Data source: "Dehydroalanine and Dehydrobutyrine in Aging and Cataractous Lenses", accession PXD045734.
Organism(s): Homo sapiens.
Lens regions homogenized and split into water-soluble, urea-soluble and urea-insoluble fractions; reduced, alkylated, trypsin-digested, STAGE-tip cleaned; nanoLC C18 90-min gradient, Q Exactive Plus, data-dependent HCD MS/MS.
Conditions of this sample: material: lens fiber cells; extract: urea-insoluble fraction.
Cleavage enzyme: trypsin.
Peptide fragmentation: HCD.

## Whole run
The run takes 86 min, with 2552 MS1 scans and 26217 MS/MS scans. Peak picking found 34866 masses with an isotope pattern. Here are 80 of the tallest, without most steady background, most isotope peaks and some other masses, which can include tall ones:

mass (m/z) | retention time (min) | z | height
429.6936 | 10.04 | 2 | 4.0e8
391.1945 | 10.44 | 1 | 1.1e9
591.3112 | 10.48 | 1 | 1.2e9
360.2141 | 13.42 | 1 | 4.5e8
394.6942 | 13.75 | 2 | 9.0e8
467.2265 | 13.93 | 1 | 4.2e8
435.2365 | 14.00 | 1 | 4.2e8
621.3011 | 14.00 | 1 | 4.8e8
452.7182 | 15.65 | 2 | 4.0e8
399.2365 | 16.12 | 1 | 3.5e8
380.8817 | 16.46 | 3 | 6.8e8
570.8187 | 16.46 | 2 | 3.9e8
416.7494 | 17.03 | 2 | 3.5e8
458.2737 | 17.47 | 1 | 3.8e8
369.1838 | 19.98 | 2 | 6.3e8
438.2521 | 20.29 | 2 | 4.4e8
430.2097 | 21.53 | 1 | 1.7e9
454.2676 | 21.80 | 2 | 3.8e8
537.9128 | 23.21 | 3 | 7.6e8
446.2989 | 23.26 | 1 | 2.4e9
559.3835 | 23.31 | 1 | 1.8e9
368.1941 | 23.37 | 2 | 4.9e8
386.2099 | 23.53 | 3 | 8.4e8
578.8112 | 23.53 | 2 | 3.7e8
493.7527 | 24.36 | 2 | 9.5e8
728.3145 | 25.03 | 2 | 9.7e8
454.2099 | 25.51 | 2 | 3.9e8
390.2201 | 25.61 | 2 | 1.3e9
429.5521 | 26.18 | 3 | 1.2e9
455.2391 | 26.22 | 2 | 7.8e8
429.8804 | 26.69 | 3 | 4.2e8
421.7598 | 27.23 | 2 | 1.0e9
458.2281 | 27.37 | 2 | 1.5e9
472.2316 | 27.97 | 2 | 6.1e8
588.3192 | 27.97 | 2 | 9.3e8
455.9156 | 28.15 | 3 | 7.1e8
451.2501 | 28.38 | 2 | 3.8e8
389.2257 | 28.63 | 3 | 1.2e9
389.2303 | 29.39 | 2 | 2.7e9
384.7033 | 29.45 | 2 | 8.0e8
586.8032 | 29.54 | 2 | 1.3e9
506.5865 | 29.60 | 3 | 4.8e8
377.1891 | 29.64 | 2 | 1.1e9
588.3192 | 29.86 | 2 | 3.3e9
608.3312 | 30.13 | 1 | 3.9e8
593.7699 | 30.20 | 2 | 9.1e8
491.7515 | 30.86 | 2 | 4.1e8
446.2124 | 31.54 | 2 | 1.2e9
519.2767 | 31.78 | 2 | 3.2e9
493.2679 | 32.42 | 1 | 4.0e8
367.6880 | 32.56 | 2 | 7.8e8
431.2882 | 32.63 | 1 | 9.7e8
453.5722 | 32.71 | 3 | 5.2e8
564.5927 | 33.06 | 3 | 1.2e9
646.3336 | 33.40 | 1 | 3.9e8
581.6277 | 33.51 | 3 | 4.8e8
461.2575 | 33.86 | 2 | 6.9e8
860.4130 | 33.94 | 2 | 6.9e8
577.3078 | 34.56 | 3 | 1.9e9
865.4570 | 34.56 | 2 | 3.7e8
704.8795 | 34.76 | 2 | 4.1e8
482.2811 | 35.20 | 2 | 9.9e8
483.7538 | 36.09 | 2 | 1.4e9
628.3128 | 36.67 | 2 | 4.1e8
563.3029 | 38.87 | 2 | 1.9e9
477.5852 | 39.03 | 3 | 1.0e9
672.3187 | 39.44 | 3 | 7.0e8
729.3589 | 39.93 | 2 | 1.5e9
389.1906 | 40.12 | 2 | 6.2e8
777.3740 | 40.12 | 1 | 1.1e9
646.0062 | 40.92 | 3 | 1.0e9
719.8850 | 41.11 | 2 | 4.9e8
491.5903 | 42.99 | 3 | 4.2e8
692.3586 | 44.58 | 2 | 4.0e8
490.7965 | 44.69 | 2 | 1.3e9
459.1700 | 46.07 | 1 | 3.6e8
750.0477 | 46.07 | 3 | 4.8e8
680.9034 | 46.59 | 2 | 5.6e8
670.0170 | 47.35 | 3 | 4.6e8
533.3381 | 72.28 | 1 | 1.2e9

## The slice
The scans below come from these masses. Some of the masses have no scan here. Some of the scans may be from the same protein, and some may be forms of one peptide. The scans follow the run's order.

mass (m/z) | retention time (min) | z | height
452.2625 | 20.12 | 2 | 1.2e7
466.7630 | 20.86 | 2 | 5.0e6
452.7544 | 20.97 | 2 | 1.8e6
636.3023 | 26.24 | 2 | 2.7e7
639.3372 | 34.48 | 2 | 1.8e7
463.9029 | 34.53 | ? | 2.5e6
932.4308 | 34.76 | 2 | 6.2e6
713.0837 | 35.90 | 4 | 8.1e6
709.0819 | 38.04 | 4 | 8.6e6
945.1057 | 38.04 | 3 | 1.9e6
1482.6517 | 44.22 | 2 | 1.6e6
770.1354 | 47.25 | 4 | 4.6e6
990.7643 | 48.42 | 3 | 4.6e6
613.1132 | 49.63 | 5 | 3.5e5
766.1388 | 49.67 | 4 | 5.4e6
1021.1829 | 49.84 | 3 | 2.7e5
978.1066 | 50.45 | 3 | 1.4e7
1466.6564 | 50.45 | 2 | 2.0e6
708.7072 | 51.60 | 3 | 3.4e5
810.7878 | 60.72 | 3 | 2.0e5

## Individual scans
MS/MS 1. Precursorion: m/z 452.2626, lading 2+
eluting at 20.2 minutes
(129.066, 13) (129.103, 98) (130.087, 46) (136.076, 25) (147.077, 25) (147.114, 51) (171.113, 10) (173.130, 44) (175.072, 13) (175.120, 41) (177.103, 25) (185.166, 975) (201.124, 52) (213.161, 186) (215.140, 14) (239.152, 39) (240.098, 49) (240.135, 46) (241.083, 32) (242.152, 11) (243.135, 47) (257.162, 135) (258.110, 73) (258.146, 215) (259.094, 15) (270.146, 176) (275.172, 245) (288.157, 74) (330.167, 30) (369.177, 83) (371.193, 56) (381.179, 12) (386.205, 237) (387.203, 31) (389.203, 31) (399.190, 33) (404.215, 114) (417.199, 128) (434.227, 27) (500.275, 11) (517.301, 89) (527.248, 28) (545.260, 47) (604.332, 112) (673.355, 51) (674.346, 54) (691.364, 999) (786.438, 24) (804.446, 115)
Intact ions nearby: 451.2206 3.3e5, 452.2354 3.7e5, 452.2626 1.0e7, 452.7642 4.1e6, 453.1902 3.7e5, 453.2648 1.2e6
Explained peaks: 147.114 (y1), 275.172 (y2), 404.215 (y3), 517.301 (y4), 604.332 (y5), 691.364 (y6), 804.446 (y7), 213.161 (b2), 129.103 (y1-H2O), 130.087 (y1-NH3), 257.162 (y2-H2O), 258.146 (y2-NH3), 386.205 (y3-H2O), 500.275 (y4-NH3), 673.355 (y6-H2O), 786.438 (y7-H2O), 185.166 (a2), 147.077 (internal-SS-CO), 173.130 (internal-IS-CO), 175.072 (internal-SS), 201.124 (internal-IS), 215.140 (internal-IE-CO), 240.098 (internal-EQ-H2O), 243.135 (internal-IE), 258.110 (internal-EQ), 270.146 (internal-ISS-H2O), 288.157 (internal-ISS), 330.167 (internal-SIE), 371.193 (internal-IEQ), 417.199 (internal-SSIE)
Suggested sequence: VISSIEQK
Reliability: 70%
Alternatives: VLSSIEQK (25%)
Leucine and isoleucine cannot be told apart here.

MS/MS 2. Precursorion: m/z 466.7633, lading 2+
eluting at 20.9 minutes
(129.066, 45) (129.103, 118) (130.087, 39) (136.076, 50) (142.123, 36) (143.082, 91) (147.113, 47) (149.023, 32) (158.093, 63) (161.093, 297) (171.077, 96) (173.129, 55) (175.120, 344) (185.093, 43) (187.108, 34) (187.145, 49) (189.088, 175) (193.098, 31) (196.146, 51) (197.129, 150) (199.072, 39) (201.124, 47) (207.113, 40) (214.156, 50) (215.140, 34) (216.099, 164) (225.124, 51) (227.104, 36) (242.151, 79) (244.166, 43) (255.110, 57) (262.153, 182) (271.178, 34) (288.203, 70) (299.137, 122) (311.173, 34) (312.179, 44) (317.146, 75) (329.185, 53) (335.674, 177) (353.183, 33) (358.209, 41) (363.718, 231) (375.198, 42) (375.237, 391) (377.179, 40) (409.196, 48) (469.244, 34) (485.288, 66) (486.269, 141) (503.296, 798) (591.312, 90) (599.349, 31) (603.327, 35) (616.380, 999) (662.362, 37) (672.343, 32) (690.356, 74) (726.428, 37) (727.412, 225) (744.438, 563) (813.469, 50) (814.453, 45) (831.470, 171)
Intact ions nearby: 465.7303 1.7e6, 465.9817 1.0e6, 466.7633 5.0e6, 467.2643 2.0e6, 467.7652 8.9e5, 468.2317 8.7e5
Explained peaks: 175.120 (y1), 288.203 (y2), 375.237 (y3), 503.296 (y4), 616.380 (y5), 744.438 (y6), 831.470 (y7), 189.088 (b2), 317.146 (b3), 158.093 (y1-NH3), 271.178 (y2-NH3), 358.209 (y3-NH3), 485.288 (y4-H2O), 486.269 (y4-NH3), 599.349 (y5-NH3), 726.428 (y6-H2O), 727.412 (y6-NH3), 363.718 (y6-H2O^2+), 171.077 (b2-H2O), 299.137 (b3-H2O), 161.093 (a2), 173.129 (internal-SI-CO), 201.124 (internal-SI), 214.156 (internal-QI-CO), 216.099 (internal-SQ), 242.151 (internal-QI), 311.173 (internal-SQI-H2O), 329.185 (internal-SQI)
Suggested sequence: TSQIQSIR
Reliability: 99%

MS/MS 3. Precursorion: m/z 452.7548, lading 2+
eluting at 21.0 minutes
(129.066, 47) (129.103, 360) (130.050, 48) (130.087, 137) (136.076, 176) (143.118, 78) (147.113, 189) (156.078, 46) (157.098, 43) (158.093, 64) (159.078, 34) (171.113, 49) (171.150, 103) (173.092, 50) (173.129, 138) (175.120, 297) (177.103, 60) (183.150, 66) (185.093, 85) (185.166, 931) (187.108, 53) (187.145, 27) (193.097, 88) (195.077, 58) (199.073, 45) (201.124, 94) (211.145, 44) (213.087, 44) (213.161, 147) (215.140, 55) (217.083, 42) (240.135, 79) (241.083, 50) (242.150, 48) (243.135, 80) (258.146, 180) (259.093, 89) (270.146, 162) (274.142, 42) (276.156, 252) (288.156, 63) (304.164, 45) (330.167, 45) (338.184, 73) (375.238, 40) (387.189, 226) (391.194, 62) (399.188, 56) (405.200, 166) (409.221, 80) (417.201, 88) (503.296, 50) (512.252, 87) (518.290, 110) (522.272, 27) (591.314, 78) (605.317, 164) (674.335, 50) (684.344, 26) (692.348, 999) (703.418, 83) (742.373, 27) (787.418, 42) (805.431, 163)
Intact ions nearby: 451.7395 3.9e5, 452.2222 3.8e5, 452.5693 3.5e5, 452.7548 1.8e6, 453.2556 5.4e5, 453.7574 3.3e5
Explained peaks: 147.113 (y1), 276.156 (y2), 405.200 (y3), 605.317 (y5), 692.348 (y6), 805.431 (y7), 213.161 (b2), 129.103 (y1-H2O), 130.087 (y1-NH3), 258.146 (y2-H2O), 387.189 (y3-H2O), 674.335 (y6-H2O), 787.418 (y7-H2O), 185.166 (a2), 173.129 (internal-IS-CO), 201.124 (internal-IS), 215.140 (internal-IE-CO), 241.083 (internal-EQ[Deamidated]-H2O), 243.135 (internal-IE), 259.093 (internal-EQ[Deamidated]), 270.146 (internal-ISS-H2O), 288.156 (internal-ISS), 330.167 (internal-SIE), 417.201 (internal-SSIE)
Suggested sequence: VISSIEQ[Deamidated]K
Reliability: 50%
Alternatives: VLSSIEQ[Deamidated]K (50%)
Leucine and isoleucine cannot be told apart here.

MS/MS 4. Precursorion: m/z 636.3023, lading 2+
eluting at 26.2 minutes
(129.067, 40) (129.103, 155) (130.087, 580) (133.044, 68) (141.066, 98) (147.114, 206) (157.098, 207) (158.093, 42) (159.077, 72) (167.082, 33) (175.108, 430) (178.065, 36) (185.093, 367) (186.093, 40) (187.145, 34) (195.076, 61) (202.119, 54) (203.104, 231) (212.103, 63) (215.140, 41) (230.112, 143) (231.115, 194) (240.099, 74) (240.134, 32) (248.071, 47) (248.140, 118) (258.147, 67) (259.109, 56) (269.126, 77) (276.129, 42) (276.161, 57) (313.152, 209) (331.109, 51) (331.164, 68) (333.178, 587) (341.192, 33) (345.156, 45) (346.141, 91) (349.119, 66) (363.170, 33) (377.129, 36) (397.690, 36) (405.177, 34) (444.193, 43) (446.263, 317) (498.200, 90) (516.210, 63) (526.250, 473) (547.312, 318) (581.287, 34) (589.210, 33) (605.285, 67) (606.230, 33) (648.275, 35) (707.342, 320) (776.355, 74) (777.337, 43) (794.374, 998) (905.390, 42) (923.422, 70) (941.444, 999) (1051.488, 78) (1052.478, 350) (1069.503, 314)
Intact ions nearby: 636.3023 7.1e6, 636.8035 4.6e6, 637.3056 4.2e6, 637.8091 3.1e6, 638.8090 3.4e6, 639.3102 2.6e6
Explained peaks: 147.114 (y1), 333.178 (y3), 446.263 (y4), 547.312 (y5), 707.342 (y6), 794.374 (y7), 397.690 (y7^2+), 941.444 (y8), 1069.503 (y9), 203.104 (b2), 331.164 (b3), 129.103 (y1-H2O), 130.087 (y1-NH3), 258.147 (y2-H2O), 1051.488 (y9-H2O), 1052.478 (y9-NH3), 526.250 (y9-H2O^2+), 185.093 (b2-H2O), 313.152 (b3-H2O), 175.108 (a2), 187.145 (internal-TL-CO), 202.119 (internal-TQ-CO), 212.103 (internal-TQ-H2O), 215.140 (internal-TL), 230.112 (internal-TQ), 248.071 (internal-SC[Carbamidomethyl]), 331.109 (internal-SC[Carbamidomethyl]T-H2O), 345.156 (internal-QFS-H2O), 349.119 (internal-SC[Carbamidomethyl]T), 363.170 (internal-QFS), 133.044 (imm. C(cam))
Suggested sequence: TTQFSC[Carbamidomethyl]TLGEK
Reliability: 99%

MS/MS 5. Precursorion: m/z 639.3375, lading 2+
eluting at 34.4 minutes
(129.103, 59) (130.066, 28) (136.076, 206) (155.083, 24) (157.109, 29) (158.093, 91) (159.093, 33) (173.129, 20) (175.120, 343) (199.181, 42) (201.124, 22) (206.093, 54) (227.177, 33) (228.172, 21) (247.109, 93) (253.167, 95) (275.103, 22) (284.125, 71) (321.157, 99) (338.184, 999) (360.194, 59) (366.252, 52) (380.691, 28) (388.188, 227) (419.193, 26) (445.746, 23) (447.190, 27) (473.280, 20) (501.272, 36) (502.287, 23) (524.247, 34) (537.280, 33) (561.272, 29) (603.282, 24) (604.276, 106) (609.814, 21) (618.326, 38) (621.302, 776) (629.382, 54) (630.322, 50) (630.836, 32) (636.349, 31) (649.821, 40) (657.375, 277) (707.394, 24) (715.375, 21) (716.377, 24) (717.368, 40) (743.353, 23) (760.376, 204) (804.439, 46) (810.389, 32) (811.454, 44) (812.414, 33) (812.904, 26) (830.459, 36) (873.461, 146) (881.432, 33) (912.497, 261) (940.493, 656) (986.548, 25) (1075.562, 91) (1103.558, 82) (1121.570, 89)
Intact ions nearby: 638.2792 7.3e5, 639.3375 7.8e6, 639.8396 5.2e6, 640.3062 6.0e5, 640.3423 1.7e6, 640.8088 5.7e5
Explained peaks: 175.120 (y1), 338.184 (y2), 524.247 (y4), 621.302 (y5), 445.746 (y7^2+), 502.287 (y8^2+), 275.103 (b2), 388.188 (b3), 501.272 (b4), 657.375 (b5), 811.454 (b7), 940.493 (b8), 1103.558 (b9), 157.109 (y1-H2O), 158.093 (y1-NH3), 321.157 (y2-NH3), 604.276 (y5-NH3), 760.376 (y6-NH3), 380.691 (y6-NH3^2+), 873.461 (y7-NH3), 986.548 (y8-NH3), 247.109 (a2), 360.194 (a3), 473.280 (a4), 629.382 (a5), 912.497 (a8), 1075.562 (a9), 155.083 (internal-PG), 199.181 (internal-LL-CO), 227.177 (internal-LL), 284.125 (internal-PGE), 447.190 (internal-PGEY), 136.076 (imm. Y)
Suggested sequence: [Gln->pyro-Glu]-QYLLRPGEYR
Reliability: 99%

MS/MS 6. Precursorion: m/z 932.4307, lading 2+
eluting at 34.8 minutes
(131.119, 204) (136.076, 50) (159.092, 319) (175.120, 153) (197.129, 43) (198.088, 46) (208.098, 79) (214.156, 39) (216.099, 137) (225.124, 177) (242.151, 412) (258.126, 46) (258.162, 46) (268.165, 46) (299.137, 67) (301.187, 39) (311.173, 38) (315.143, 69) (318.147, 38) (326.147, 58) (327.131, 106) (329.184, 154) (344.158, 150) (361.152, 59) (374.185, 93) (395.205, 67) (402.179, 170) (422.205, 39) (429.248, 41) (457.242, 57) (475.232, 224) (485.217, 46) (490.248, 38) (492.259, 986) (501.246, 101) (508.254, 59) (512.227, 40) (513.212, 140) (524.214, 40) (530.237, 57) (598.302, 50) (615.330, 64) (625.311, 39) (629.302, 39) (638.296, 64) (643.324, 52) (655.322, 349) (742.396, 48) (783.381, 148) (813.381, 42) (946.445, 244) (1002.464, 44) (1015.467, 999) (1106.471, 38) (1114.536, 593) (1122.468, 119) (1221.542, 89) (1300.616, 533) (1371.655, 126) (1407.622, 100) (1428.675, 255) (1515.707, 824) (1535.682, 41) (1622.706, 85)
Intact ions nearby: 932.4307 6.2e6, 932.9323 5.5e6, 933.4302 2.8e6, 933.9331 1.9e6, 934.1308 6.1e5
Explained peaks: nothing assigned
Suggested sequence: unknown

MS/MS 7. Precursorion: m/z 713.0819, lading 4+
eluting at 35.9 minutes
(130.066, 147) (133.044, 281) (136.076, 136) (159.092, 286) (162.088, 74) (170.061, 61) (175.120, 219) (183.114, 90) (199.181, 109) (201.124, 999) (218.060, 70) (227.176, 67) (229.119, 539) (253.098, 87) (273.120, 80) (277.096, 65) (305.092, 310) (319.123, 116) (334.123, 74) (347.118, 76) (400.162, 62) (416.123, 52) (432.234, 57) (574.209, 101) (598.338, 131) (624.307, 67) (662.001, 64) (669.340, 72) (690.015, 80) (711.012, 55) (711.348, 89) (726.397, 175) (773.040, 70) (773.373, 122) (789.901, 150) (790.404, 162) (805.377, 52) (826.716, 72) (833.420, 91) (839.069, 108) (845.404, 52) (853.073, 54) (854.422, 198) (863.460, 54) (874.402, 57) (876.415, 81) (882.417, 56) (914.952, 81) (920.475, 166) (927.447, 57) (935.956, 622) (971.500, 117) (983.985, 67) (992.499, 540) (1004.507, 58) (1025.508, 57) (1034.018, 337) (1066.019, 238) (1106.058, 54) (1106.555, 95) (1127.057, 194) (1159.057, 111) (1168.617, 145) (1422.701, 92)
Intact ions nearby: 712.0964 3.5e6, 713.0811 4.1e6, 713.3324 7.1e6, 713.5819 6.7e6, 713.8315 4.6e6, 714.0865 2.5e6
Explained peaks: 175.120 (y1), 598.338 (y4), 726.397 (y5), 863.460 (y6), 432.234 (y6^2+), 920.475 (y7), 1422.701 (y11), 789.901 (y12^2+), 854.422 (y13^2+), 935.956 (y14^2+), 624.307 (y14^3+), 992.499 (y15^2+), 662.001 (y15^3+), 1066.019 (y16^2+), 711.012 (y16^3+), 1159.057 (y17^2+), 773.040 (y17^3+), 874.402 (y20^3+), 229.119 (b2), 927.447 (y14-NH3^2+), 983.985 (y15-NH3^2+), 1034.018 (y16-CH4SO^2+), 1127.057 (y17-CH4SO^2+), 201.124 (a2), 218.060 (internal-GC[Carbamidomethyl]), 305.092 (internal-SGC[Carbamidomethyl]), 319.123 (internal-C[Carbamidomethyl]W-CO), 334.123 (internal-WM[Oxidation]), 347.118 (internal-C[Carbamidomethyl]W), 133.044 (imm. C(cam)), 136.076 (imm. Y), 159.092 (imm. W), 711.348 (y16^3+ isotope), 773.373 (y17^3+ isotope), 790.404 (y12^2+ isotope)
Suggested sequence: VESGC[Carbamidomethyl]WM[Oxidation]IYERPNYQGHQYFLR
Reliability: 99%

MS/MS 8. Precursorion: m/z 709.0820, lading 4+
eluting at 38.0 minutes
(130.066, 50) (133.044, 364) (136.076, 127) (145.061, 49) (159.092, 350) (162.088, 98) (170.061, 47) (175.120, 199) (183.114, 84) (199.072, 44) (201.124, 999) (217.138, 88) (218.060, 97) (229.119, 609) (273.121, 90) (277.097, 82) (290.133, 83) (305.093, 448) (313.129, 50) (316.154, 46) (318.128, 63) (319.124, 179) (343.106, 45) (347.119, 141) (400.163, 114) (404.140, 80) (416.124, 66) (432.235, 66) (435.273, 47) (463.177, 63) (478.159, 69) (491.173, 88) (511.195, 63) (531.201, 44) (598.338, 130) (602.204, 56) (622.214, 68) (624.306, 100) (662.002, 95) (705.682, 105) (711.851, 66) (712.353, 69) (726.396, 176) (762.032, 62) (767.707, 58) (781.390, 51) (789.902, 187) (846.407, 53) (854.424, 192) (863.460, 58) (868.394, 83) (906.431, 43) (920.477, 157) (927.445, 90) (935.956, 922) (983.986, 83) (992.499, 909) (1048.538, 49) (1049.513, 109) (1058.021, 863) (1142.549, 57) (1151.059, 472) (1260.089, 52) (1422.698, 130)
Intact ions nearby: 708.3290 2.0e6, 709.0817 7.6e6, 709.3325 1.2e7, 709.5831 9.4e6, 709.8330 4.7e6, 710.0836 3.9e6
Compared with scan 7, this peptide measures about 16.00 Da lighter. Shared peaks include scan 7's y7, y11, y12^2+, y13^2+, y14^2+, y14^3+, y15^2+ and y15^3+. Moved by the same mass, divided by the ion's charge: scan 7's y16^2+ to 1058.021, y16^3+ to 705.682, y17^2+ to 1151.059, y17^3+ to 767.707.
Explained peaks: 175.120 (y1), 435.273 (y3), 598.338 (y4), 726.396 (y5), 863.460 (y6), 432.235 (y6^2+), 920.477 (y7), 1048.538 (y8), 1422.698 (y11), 711.851 (y11^2+), 789.902 (y12^2+), 854.424 (y13^2+), 935.956 (y14^2+), 624.306 (y14^3+), 992.499 (y15^2+), 662.002 (y15^3+), 1058.021 (y16^2+), 705.682 (y16^3+), 1151.059 (y17^2+), 767.707 (y17^3+), 229.119 (b2), 316.154 (b3), 781.390 (y12-NH3^2+), 927.445 (y14-NH3^2+), 983.986 (y15-NH3^2+), 1049.513 (y16-NH3^2+), 1142.549 (y17-NH3^2+), 201.124 (a2), 145.061 (internal-SG), 218.060 (internal-GC[Carbamidomethyl]), 290.133 (internal-WM-CO), 305.093 (internal-SGC[Carbamidomethyl]), 318.128 (internal-WM), 319.124 (internal-C[Carbamidomethyl]W-CO), 347.119 (internal-C[Carbamidomethyl]W), 404.140 (internal-GC[Carbamidomethyl]W), 478.159 (internal-C[Carbamidomethyl]WM), 491.173 (internal-SGC[Carbamidomethyl]W), 133.044 (imm. C(cam)), 136.076 (imm. Y), 159.092 (imm. W), 712.353 (y11^2+ isotope)
Suggested sequence: VESGC[Carbamidomethyl]WMIYERPNYQGHQYFLR
Reliability: 99%

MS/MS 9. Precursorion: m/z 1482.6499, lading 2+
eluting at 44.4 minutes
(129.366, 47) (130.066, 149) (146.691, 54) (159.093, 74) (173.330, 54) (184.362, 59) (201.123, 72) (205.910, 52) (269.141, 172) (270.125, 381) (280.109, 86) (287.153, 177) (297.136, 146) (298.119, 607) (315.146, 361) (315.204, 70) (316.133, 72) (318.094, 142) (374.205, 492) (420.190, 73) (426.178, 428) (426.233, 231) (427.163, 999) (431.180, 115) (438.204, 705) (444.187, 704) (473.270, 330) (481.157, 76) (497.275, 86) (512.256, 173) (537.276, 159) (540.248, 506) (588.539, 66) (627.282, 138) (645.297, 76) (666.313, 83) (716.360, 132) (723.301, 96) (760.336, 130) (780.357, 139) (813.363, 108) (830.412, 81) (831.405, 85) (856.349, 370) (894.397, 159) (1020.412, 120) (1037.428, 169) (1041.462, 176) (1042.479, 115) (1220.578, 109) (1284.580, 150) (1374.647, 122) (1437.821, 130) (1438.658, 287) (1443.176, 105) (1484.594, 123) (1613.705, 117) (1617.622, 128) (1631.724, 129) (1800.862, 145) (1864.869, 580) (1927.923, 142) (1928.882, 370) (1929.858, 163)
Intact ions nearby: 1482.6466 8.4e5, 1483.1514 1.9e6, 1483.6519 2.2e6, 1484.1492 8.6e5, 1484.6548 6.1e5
Explained peaks: 438.204 (y4), 537.276 (y5), 666.313 (y6), 780.357 (y7), 894.397 (y8), 1041.462 (y9), 1284.580 (y11), 315.146 (b2), 444.187 (b3), 1037.428 (b8), 374.205 (y4-CH4SO), 420.190 (y4-H2O), 473.270 (y5-CH4SO), 716.360 (y7-CH4SO), 1220.578 (y11-CH4SO), 297.136 (b2-H2O), 298.119 (b2-NH3), 426.178 (b3-H2O), 427.163 (b3-NH3), 540.248 (b4-NH3), 627.282 (b5-NH3), 856.349 (b7-H2O), 1020.412 (b8-NH3), 287.153 (a2), 201.123 (internal-IS), 318.094 (internal-SDD), 426.233 (internal-PSLQ), 431.180 (internal-ISDD), 481.157 (internal-SDDY), 497.275 (internal-PSLQA), 159.093 (imm. W)
Suggested sequence: QWEISDDYPSLQAM[Oxidation]GWFNNEVGSM[Oxidation]K
Reliability: 90%

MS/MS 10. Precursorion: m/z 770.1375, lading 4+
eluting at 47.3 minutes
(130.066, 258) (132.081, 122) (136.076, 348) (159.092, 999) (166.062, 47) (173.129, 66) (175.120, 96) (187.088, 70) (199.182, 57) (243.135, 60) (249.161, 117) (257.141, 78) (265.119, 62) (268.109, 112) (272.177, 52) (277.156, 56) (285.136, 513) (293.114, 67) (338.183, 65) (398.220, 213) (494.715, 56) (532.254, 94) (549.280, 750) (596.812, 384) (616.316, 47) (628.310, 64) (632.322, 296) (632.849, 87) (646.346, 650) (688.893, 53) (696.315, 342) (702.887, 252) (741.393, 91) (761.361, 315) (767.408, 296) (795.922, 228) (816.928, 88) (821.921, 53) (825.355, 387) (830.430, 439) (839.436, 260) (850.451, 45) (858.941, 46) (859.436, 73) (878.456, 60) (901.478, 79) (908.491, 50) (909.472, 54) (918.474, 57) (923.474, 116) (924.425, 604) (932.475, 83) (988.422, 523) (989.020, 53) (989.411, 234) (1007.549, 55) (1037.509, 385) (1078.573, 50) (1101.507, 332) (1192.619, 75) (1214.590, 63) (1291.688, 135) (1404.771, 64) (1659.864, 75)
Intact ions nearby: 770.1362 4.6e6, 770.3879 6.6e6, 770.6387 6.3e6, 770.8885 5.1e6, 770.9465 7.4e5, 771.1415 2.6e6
Explained peaks: 175.120 (y1), 338.183 (y2), 549.280 (y4), 696.315 (y5), 825.355 (y6), 988.422 (y7), 494.715 (y7^2+), 1101.507 (y8), 1214.590 (y9), 285.136 (b2), 398.220 (b3), 628.310 (b5), 741.393 (b6), 878.456 (b7), 1078.573 (b9), 1192.619 (b10), 596.812 (b10^2+), 1291.688 (b11), 646.346 (b11^2+), 1404.771 (b12), 702.887 (b12^2+), 767.408 (b13^2+), 795.922 (b14^2+), 839.436 (b15^2+), 932.475 (b16^2+), 989.020 (b17^2+), 532.254 (y4-NH3), 632.322 (y5-CH4SO), 761.361 (y6-CH4SO), 924.425 (y7-CH4SO), 1037.509 (y8-CH4SO), 1659.864 (b15-H2O), 830.430 (b15-H2O^2+), 923.474 (b16-H2O^2+), 257.141 (a2), 243.135 (internal-EI), 249.161 (internal-LY-CO), 265.119 (internal-YE-CO), 277.156 (internal-LY), 293.114 (internal-YE), 136.076 (imm. Y), 159.092 (imm. W)
Suggested sequence: FHLTEIHSLNVLEGSWILYEM[Oxidation]PNYR
Reliability: 99%

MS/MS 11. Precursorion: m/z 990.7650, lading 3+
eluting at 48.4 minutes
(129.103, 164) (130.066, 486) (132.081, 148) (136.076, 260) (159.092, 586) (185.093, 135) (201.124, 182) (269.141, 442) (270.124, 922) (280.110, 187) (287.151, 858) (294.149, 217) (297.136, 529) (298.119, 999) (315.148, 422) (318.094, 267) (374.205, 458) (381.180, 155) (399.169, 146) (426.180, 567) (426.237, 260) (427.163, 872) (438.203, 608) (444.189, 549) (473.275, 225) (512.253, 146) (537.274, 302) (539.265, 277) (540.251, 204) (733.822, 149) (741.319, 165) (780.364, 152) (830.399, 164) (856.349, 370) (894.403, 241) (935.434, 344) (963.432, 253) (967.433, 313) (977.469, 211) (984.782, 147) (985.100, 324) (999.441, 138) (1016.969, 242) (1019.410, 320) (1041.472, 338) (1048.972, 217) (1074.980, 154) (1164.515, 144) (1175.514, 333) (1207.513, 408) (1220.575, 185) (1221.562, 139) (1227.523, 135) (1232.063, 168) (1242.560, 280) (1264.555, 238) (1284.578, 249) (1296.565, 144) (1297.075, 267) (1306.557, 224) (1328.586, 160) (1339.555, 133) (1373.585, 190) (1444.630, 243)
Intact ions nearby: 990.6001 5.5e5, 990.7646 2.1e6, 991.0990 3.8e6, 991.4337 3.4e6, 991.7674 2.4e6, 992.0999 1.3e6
Explained peaks: nothing assigned
Suggested sequence: unknown

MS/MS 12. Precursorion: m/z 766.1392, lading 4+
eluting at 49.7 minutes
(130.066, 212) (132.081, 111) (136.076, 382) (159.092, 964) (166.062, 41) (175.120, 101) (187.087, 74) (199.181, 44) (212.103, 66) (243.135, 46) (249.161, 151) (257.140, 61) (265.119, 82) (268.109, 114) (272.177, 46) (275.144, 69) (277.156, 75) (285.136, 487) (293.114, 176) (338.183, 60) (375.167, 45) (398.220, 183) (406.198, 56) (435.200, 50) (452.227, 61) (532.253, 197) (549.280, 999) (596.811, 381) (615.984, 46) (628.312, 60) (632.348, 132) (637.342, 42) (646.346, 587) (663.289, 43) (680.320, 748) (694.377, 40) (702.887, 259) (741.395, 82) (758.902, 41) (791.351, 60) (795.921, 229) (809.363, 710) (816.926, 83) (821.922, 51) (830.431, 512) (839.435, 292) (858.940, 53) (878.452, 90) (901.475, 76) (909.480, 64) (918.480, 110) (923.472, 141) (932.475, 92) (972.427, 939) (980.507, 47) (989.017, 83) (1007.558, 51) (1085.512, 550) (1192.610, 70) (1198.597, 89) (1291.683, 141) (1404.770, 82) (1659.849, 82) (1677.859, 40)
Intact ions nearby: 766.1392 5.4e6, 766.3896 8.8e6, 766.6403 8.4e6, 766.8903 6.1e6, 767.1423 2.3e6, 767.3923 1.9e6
Compared with scan 10, this peptide measures about 15.99 Da lighter. The peaks in common include that scan's b12^2+, b14^2+, b15^2+, b16^2+, b17^2+, y1, y2 and y4. Moved by the same mass: scan 10's y5 to 680.320, y6 to 809.363, y7 to 972.427, y8 to 1085.512, y9 to 1198.597.
Explained peaks: 175.120 (y1), 338.183 (y2), 452.227 (y3), 549.280 (y4), 275.144 (y4^2+), 680.320 (y5), 809.363 (y6), 972.427 (y7), 1085.512 (y8), 1198.597 (y9), 285.136 (b2), 398.220 (b3), 628.312 (b5), 741.395 (b6), 878.452 (b7), 1192.610 (b10), 596.811 (b10^2+), 1291.683 (b11), 646.346 (b11^2+), 1404.770 (b12), 702.887 (b12^2+), 795.921 (b14^2+), 1677.859 (b15), 839.435 (b15^2+), 932.475 (b16^2+), 989.017 (b17^2+), 435.200 (y3-NH3), 532.253 (y4-NH3), 663.289 (y5-NH3), 791.351 (y6-H2O), 637.342 (b11-H2O^2+), 694.377 (b12-NH3^2+), 758.902 (b13-NH3^2+), 1659.849 (b15-H2O), 830.431 (b15-H2O^2+), 923.472 (b16-H2O^2+), 980.507 (b17-NH3^2+), 257.140 (a2), 212.103 (internal-PN), 243.135 (internal-EI), 249.161 (internal-LY-CO), 265.119 (internal-YE-CO), 277.156 (internal-LY), 293.114 (internal-YE), 375.167 (internal-PNY), 406.198 (internal-LYE), 136.076 (imm. Y), 159.092 (imm. W)
Suggested sequence: FHLTEIHSLNVLEGSWILYEMPNYR
Reliability: 99%

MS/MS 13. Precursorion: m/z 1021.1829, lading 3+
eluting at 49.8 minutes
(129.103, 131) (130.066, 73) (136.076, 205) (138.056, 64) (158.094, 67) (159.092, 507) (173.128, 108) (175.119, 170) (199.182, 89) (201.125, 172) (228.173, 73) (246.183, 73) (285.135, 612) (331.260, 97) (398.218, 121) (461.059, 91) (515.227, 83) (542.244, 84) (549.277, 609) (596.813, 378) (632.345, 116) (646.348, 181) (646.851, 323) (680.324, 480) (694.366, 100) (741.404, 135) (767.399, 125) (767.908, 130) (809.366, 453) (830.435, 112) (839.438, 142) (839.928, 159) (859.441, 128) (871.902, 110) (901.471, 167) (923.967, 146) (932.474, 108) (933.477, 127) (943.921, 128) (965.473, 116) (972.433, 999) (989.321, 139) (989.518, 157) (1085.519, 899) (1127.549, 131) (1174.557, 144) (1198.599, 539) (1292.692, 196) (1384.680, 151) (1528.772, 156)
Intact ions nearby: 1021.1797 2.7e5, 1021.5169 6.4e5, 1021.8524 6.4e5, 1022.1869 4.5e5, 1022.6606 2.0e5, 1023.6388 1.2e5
Same neutral mass as scan 12, at another charge and at about the same time. The peaks in common include scan 12's b16^2+, y1, y4, y5, y6, y7, y8 and y9.
Explained peaks: 175.119 (y1), 549.277 (y4), 680.324 (y5), 809.366 (y6), 972.433 (y7), 1085.519 (y8), 1198.599 (y9), 1384.680 (y10), 285.135 (b2), 398.218 (b3), 741.404 (b6), 965.473 (b8), 596.813 (b10^2+), 646.348 (b11^2+), 767.399 (b13^2+), 839.438 (b15^2+), 932.474 (b16^2+), 158.094 (y1-NH3), 694.366 (b12-NH3^2+), 830.435 (b15-H2O^2+), 923.967 (b16-NH3^2+), 173.128 (internal-SL-CO), 201.125 (internal-SL), 136.076 (imm. Y), 159.092 (imm. W)
Suggested sequence: FHLTEIHSLNVLEGSWILYEMPNYR
Reliability: 99%

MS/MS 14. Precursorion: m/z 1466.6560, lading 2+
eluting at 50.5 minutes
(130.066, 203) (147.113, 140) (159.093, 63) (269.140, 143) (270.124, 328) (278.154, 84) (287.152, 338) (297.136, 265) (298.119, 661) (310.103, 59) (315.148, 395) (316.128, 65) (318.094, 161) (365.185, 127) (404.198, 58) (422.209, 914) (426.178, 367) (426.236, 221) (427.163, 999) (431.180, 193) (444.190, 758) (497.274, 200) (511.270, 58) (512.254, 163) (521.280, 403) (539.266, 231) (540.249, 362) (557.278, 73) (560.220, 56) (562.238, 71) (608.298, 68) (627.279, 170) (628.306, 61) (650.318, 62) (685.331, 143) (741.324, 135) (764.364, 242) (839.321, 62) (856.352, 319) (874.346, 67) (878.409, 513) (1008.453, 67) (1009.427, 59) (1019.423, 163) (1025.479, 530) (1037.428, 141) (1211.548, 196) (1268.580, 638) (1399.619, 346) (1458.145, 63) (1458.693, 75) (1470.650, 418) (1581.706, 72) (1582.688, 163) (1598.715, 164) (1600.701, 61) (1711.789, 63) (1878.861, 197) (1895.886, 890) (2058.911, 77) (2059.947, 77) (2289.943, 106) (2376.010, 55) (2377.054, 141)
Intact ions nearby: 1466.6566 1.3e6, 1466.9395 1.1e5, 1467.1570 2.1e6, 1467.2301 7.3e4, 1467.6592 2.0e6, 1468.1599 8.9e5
Against scan 9, this peptide measures about 31.99 Da lighter. Shared peaks include scan 9's b2, b3 and b8.
Explained peaks: 147.113 (y1), 278.154 (y2), 365.185 (y3), 422.209 (y4), 521.280 (y5), 650.318 (y6), 764.364 (y7), 878.409 (y8), 1025.479 (y9), 1211.548 (y10), 1268.580 (y11), 1399.619 (y12), 1470.650 (y13), 1598.715 (y14), 1711.789 (y15), 1895.886 (y17), 2376.010 (y21), 315.148 (b2), 444.190 (b3), 557.278 (b4), 874.346 (b7), 1037.428 (b8), 404.198 (y4-H2O), 1008.453 (y9-NH3), 1581.706 (y14-NH3), 1878.861 (y17-NH3), 297.136 (b2-H2O), 298.119 (b2-NH3), 426.178 (b3-H2O), 427.163 (b3-NH3), 539.266 (b4-H2O), 540.249 (b4-NH3), 627.279 (b5-NH3), 741.324 (b6-H2O), 856.352 (b7-H2O), 1019.423 (b8-H2O), 287.152 (a2), 1009.427 (a8), 1458.145 (prec-NH3^2+), 316.128 (internal-WE), 318.094 (internal-SDD), 426.236 (internal-PSLQ), 431.180 (internal-ISDD), 497.274 (internal-PSLQA), 159.093 (imm. W)
Suggested sequence: QWEISDDYPSLQAMGWFNNEVGSMK
Reliability: 99%

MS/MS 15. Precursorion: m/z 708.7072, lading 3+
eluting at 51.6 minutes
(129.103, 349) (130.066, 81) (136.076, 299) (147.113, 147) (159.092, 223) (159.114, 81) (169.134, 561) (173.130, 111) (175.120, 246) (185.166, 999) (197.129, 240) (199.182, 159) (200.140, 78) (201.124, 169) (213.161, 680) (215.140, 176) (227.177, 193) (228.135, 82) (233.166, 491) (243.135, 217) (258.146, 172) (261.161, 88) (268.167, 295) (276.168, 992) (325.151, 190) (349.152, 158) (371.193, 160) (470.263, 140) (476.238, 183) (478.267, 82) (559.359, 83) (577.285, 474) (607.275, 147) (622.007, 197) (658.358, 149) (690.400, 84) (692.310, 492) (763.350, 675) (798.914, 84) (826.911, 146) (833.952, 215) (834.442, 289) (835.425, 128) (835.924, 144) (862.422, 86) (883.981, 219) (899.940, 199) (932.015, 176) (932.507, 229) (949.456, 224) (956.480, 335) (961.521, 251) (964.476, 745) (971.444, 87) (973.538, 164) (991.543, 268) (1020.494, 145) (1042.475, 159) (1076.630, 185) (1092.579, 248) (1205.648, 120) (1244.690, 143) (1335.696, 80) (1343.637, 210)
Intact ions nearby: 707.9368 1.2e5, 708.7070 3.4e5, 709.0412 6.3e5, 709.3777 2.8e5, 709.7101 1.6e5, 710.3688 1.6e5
Explained peaks: nothing assigned
Suggested sequence: unassigned

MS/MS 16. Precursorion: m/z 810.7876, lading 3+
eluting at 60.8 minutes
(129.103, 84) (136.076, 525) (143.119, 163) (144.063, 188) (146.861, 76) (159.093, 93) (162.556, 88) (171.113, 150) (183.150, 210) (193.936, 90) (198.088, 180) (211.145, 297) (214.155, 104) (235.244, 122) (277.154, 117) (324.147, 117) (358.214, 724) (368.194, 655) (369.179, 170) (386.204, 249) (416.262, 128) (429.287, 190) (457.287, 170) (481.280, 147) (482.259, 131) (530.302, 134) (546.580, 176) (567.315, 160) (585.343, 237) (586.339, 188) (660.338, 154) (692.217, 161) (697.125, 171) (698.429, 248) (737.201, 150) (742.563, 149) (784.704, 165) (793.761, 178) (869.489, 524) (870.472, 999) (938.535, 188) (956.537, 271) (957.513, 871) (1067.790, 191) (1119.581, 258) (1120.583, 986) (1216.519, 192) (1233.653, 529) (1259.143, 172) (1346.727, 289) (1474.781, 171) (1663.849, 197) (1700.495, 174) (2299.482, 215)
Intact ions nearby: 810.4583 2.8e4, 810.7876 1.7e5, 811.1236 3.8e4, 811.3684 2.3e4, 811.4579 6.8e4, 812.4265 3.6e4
Explained peaks: 416.262 (y3), 660.338 (y5), 870.472 (y7), 957.513 (y8), 1120.583 (y9), 1233.653 (y10), 1346.727 (y11), 1474.781 (y12), 171.113 (b2), 386.204 (b4), 368.194 (b4-H2O), 369.179 (b4-NH3), 481.280 (b5-H2O), 482.259 (b5-NH3), 938.535 (b9-NH3), 143.119 (a2), 183.150 (internal-IP-CO), 211.145 (internal-IP), 277.154 (internal-LY), 358.214 (internal-PLF), 585.343 (internal-PLFVQ), 698.429 (internal-PLFVQL), 136.076 (imm. Y)
Suggested sequence: GLNTIPLFVQLLYSPIEN[Deamidated]IQR isolated at M+1
Reliability: 80%

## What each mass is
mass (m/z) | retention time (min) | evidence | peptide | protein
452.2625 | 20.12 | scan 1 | VISSIEQK (I or L uncertain) | YWHAG (or a close relative)
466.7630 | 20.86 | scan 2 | TSQIQSIR | CRYBA1
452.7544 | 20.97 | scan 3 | VISSIEQ[Deamidated]K (I or L uncertain) | YWHAG (or a close relative)
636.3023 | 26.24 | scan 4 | TTQFSC[Carbamidomethyl]TLGEK | FABP5
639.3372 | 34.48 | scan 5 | [Gln->pyro-Glu]-QYLLRPGEYR | CRYGB
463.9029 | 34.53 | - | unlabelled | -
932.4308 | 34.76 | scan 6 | unlabelled | -
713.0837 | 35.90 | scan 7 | VESGC[Carbamidomethyl]WM[Oxidation]IYERPNYQGHQYFLR | CRYGB
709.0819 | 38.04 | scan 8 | VESGC[Carbamidomethyl]WMIYERPNYQGHQYFLR | CRYGB
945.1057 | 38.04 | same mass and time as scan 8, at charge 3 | VESGC[Carbamidomethyl]WMIYERPNYQGHQYFLR | CRYGB
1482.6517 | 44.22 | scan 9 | QWEISDDYPSLQAM[Oxidation]GWFNNEVGSM[Oxidation]K | CRYBA1
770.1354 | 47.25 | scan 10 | FHLTEIHSLNVLEGSWILYEM[Oxidation]PNYR | CRYGB
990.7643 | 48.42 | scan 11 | unlabelled | -
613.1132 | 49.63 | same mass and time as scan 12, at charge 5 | FHLTEIHSLNVLEGSWILYEMPNYR | CRYGB
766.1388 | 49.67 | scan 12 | FHLTEIHSLNVLEGSWILYEMPNYR | CRYGB
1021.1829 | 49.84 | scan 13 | FHLTEIHSLNVLEGSWILYEMPNYR | CRYGB
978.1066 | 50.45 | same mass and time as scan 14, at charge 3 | QWEISDDYPSLQAMGWFNNEVGSMK | CRYBA1
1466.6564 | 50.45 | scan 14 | QWEISDDYPSLQAMGWFNNEVGSMK | CRYBA1
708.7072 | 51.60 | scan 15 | unlabelled | -
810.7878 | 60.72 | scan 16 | GLNTIPLFVQLLYSPIEN[Deamidated]IQR isolated at M+1 (uncertain) | CTNNB1, if the peptide is right

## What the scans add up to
- Scans 2, 9 and 14: 2 peptides of Beta-crystallin A3 (CRYBA1, P05813). These scans cover residues 138-162 and 204-211 of its 215 residues.
- Scans 5, 7, 8, 10, 12 and 13: 3 peptides of Gamma-crystallin B (CRYGB, P07316). These scans cover residues 38-59, 117-141 and 144-153 of its 175 residues.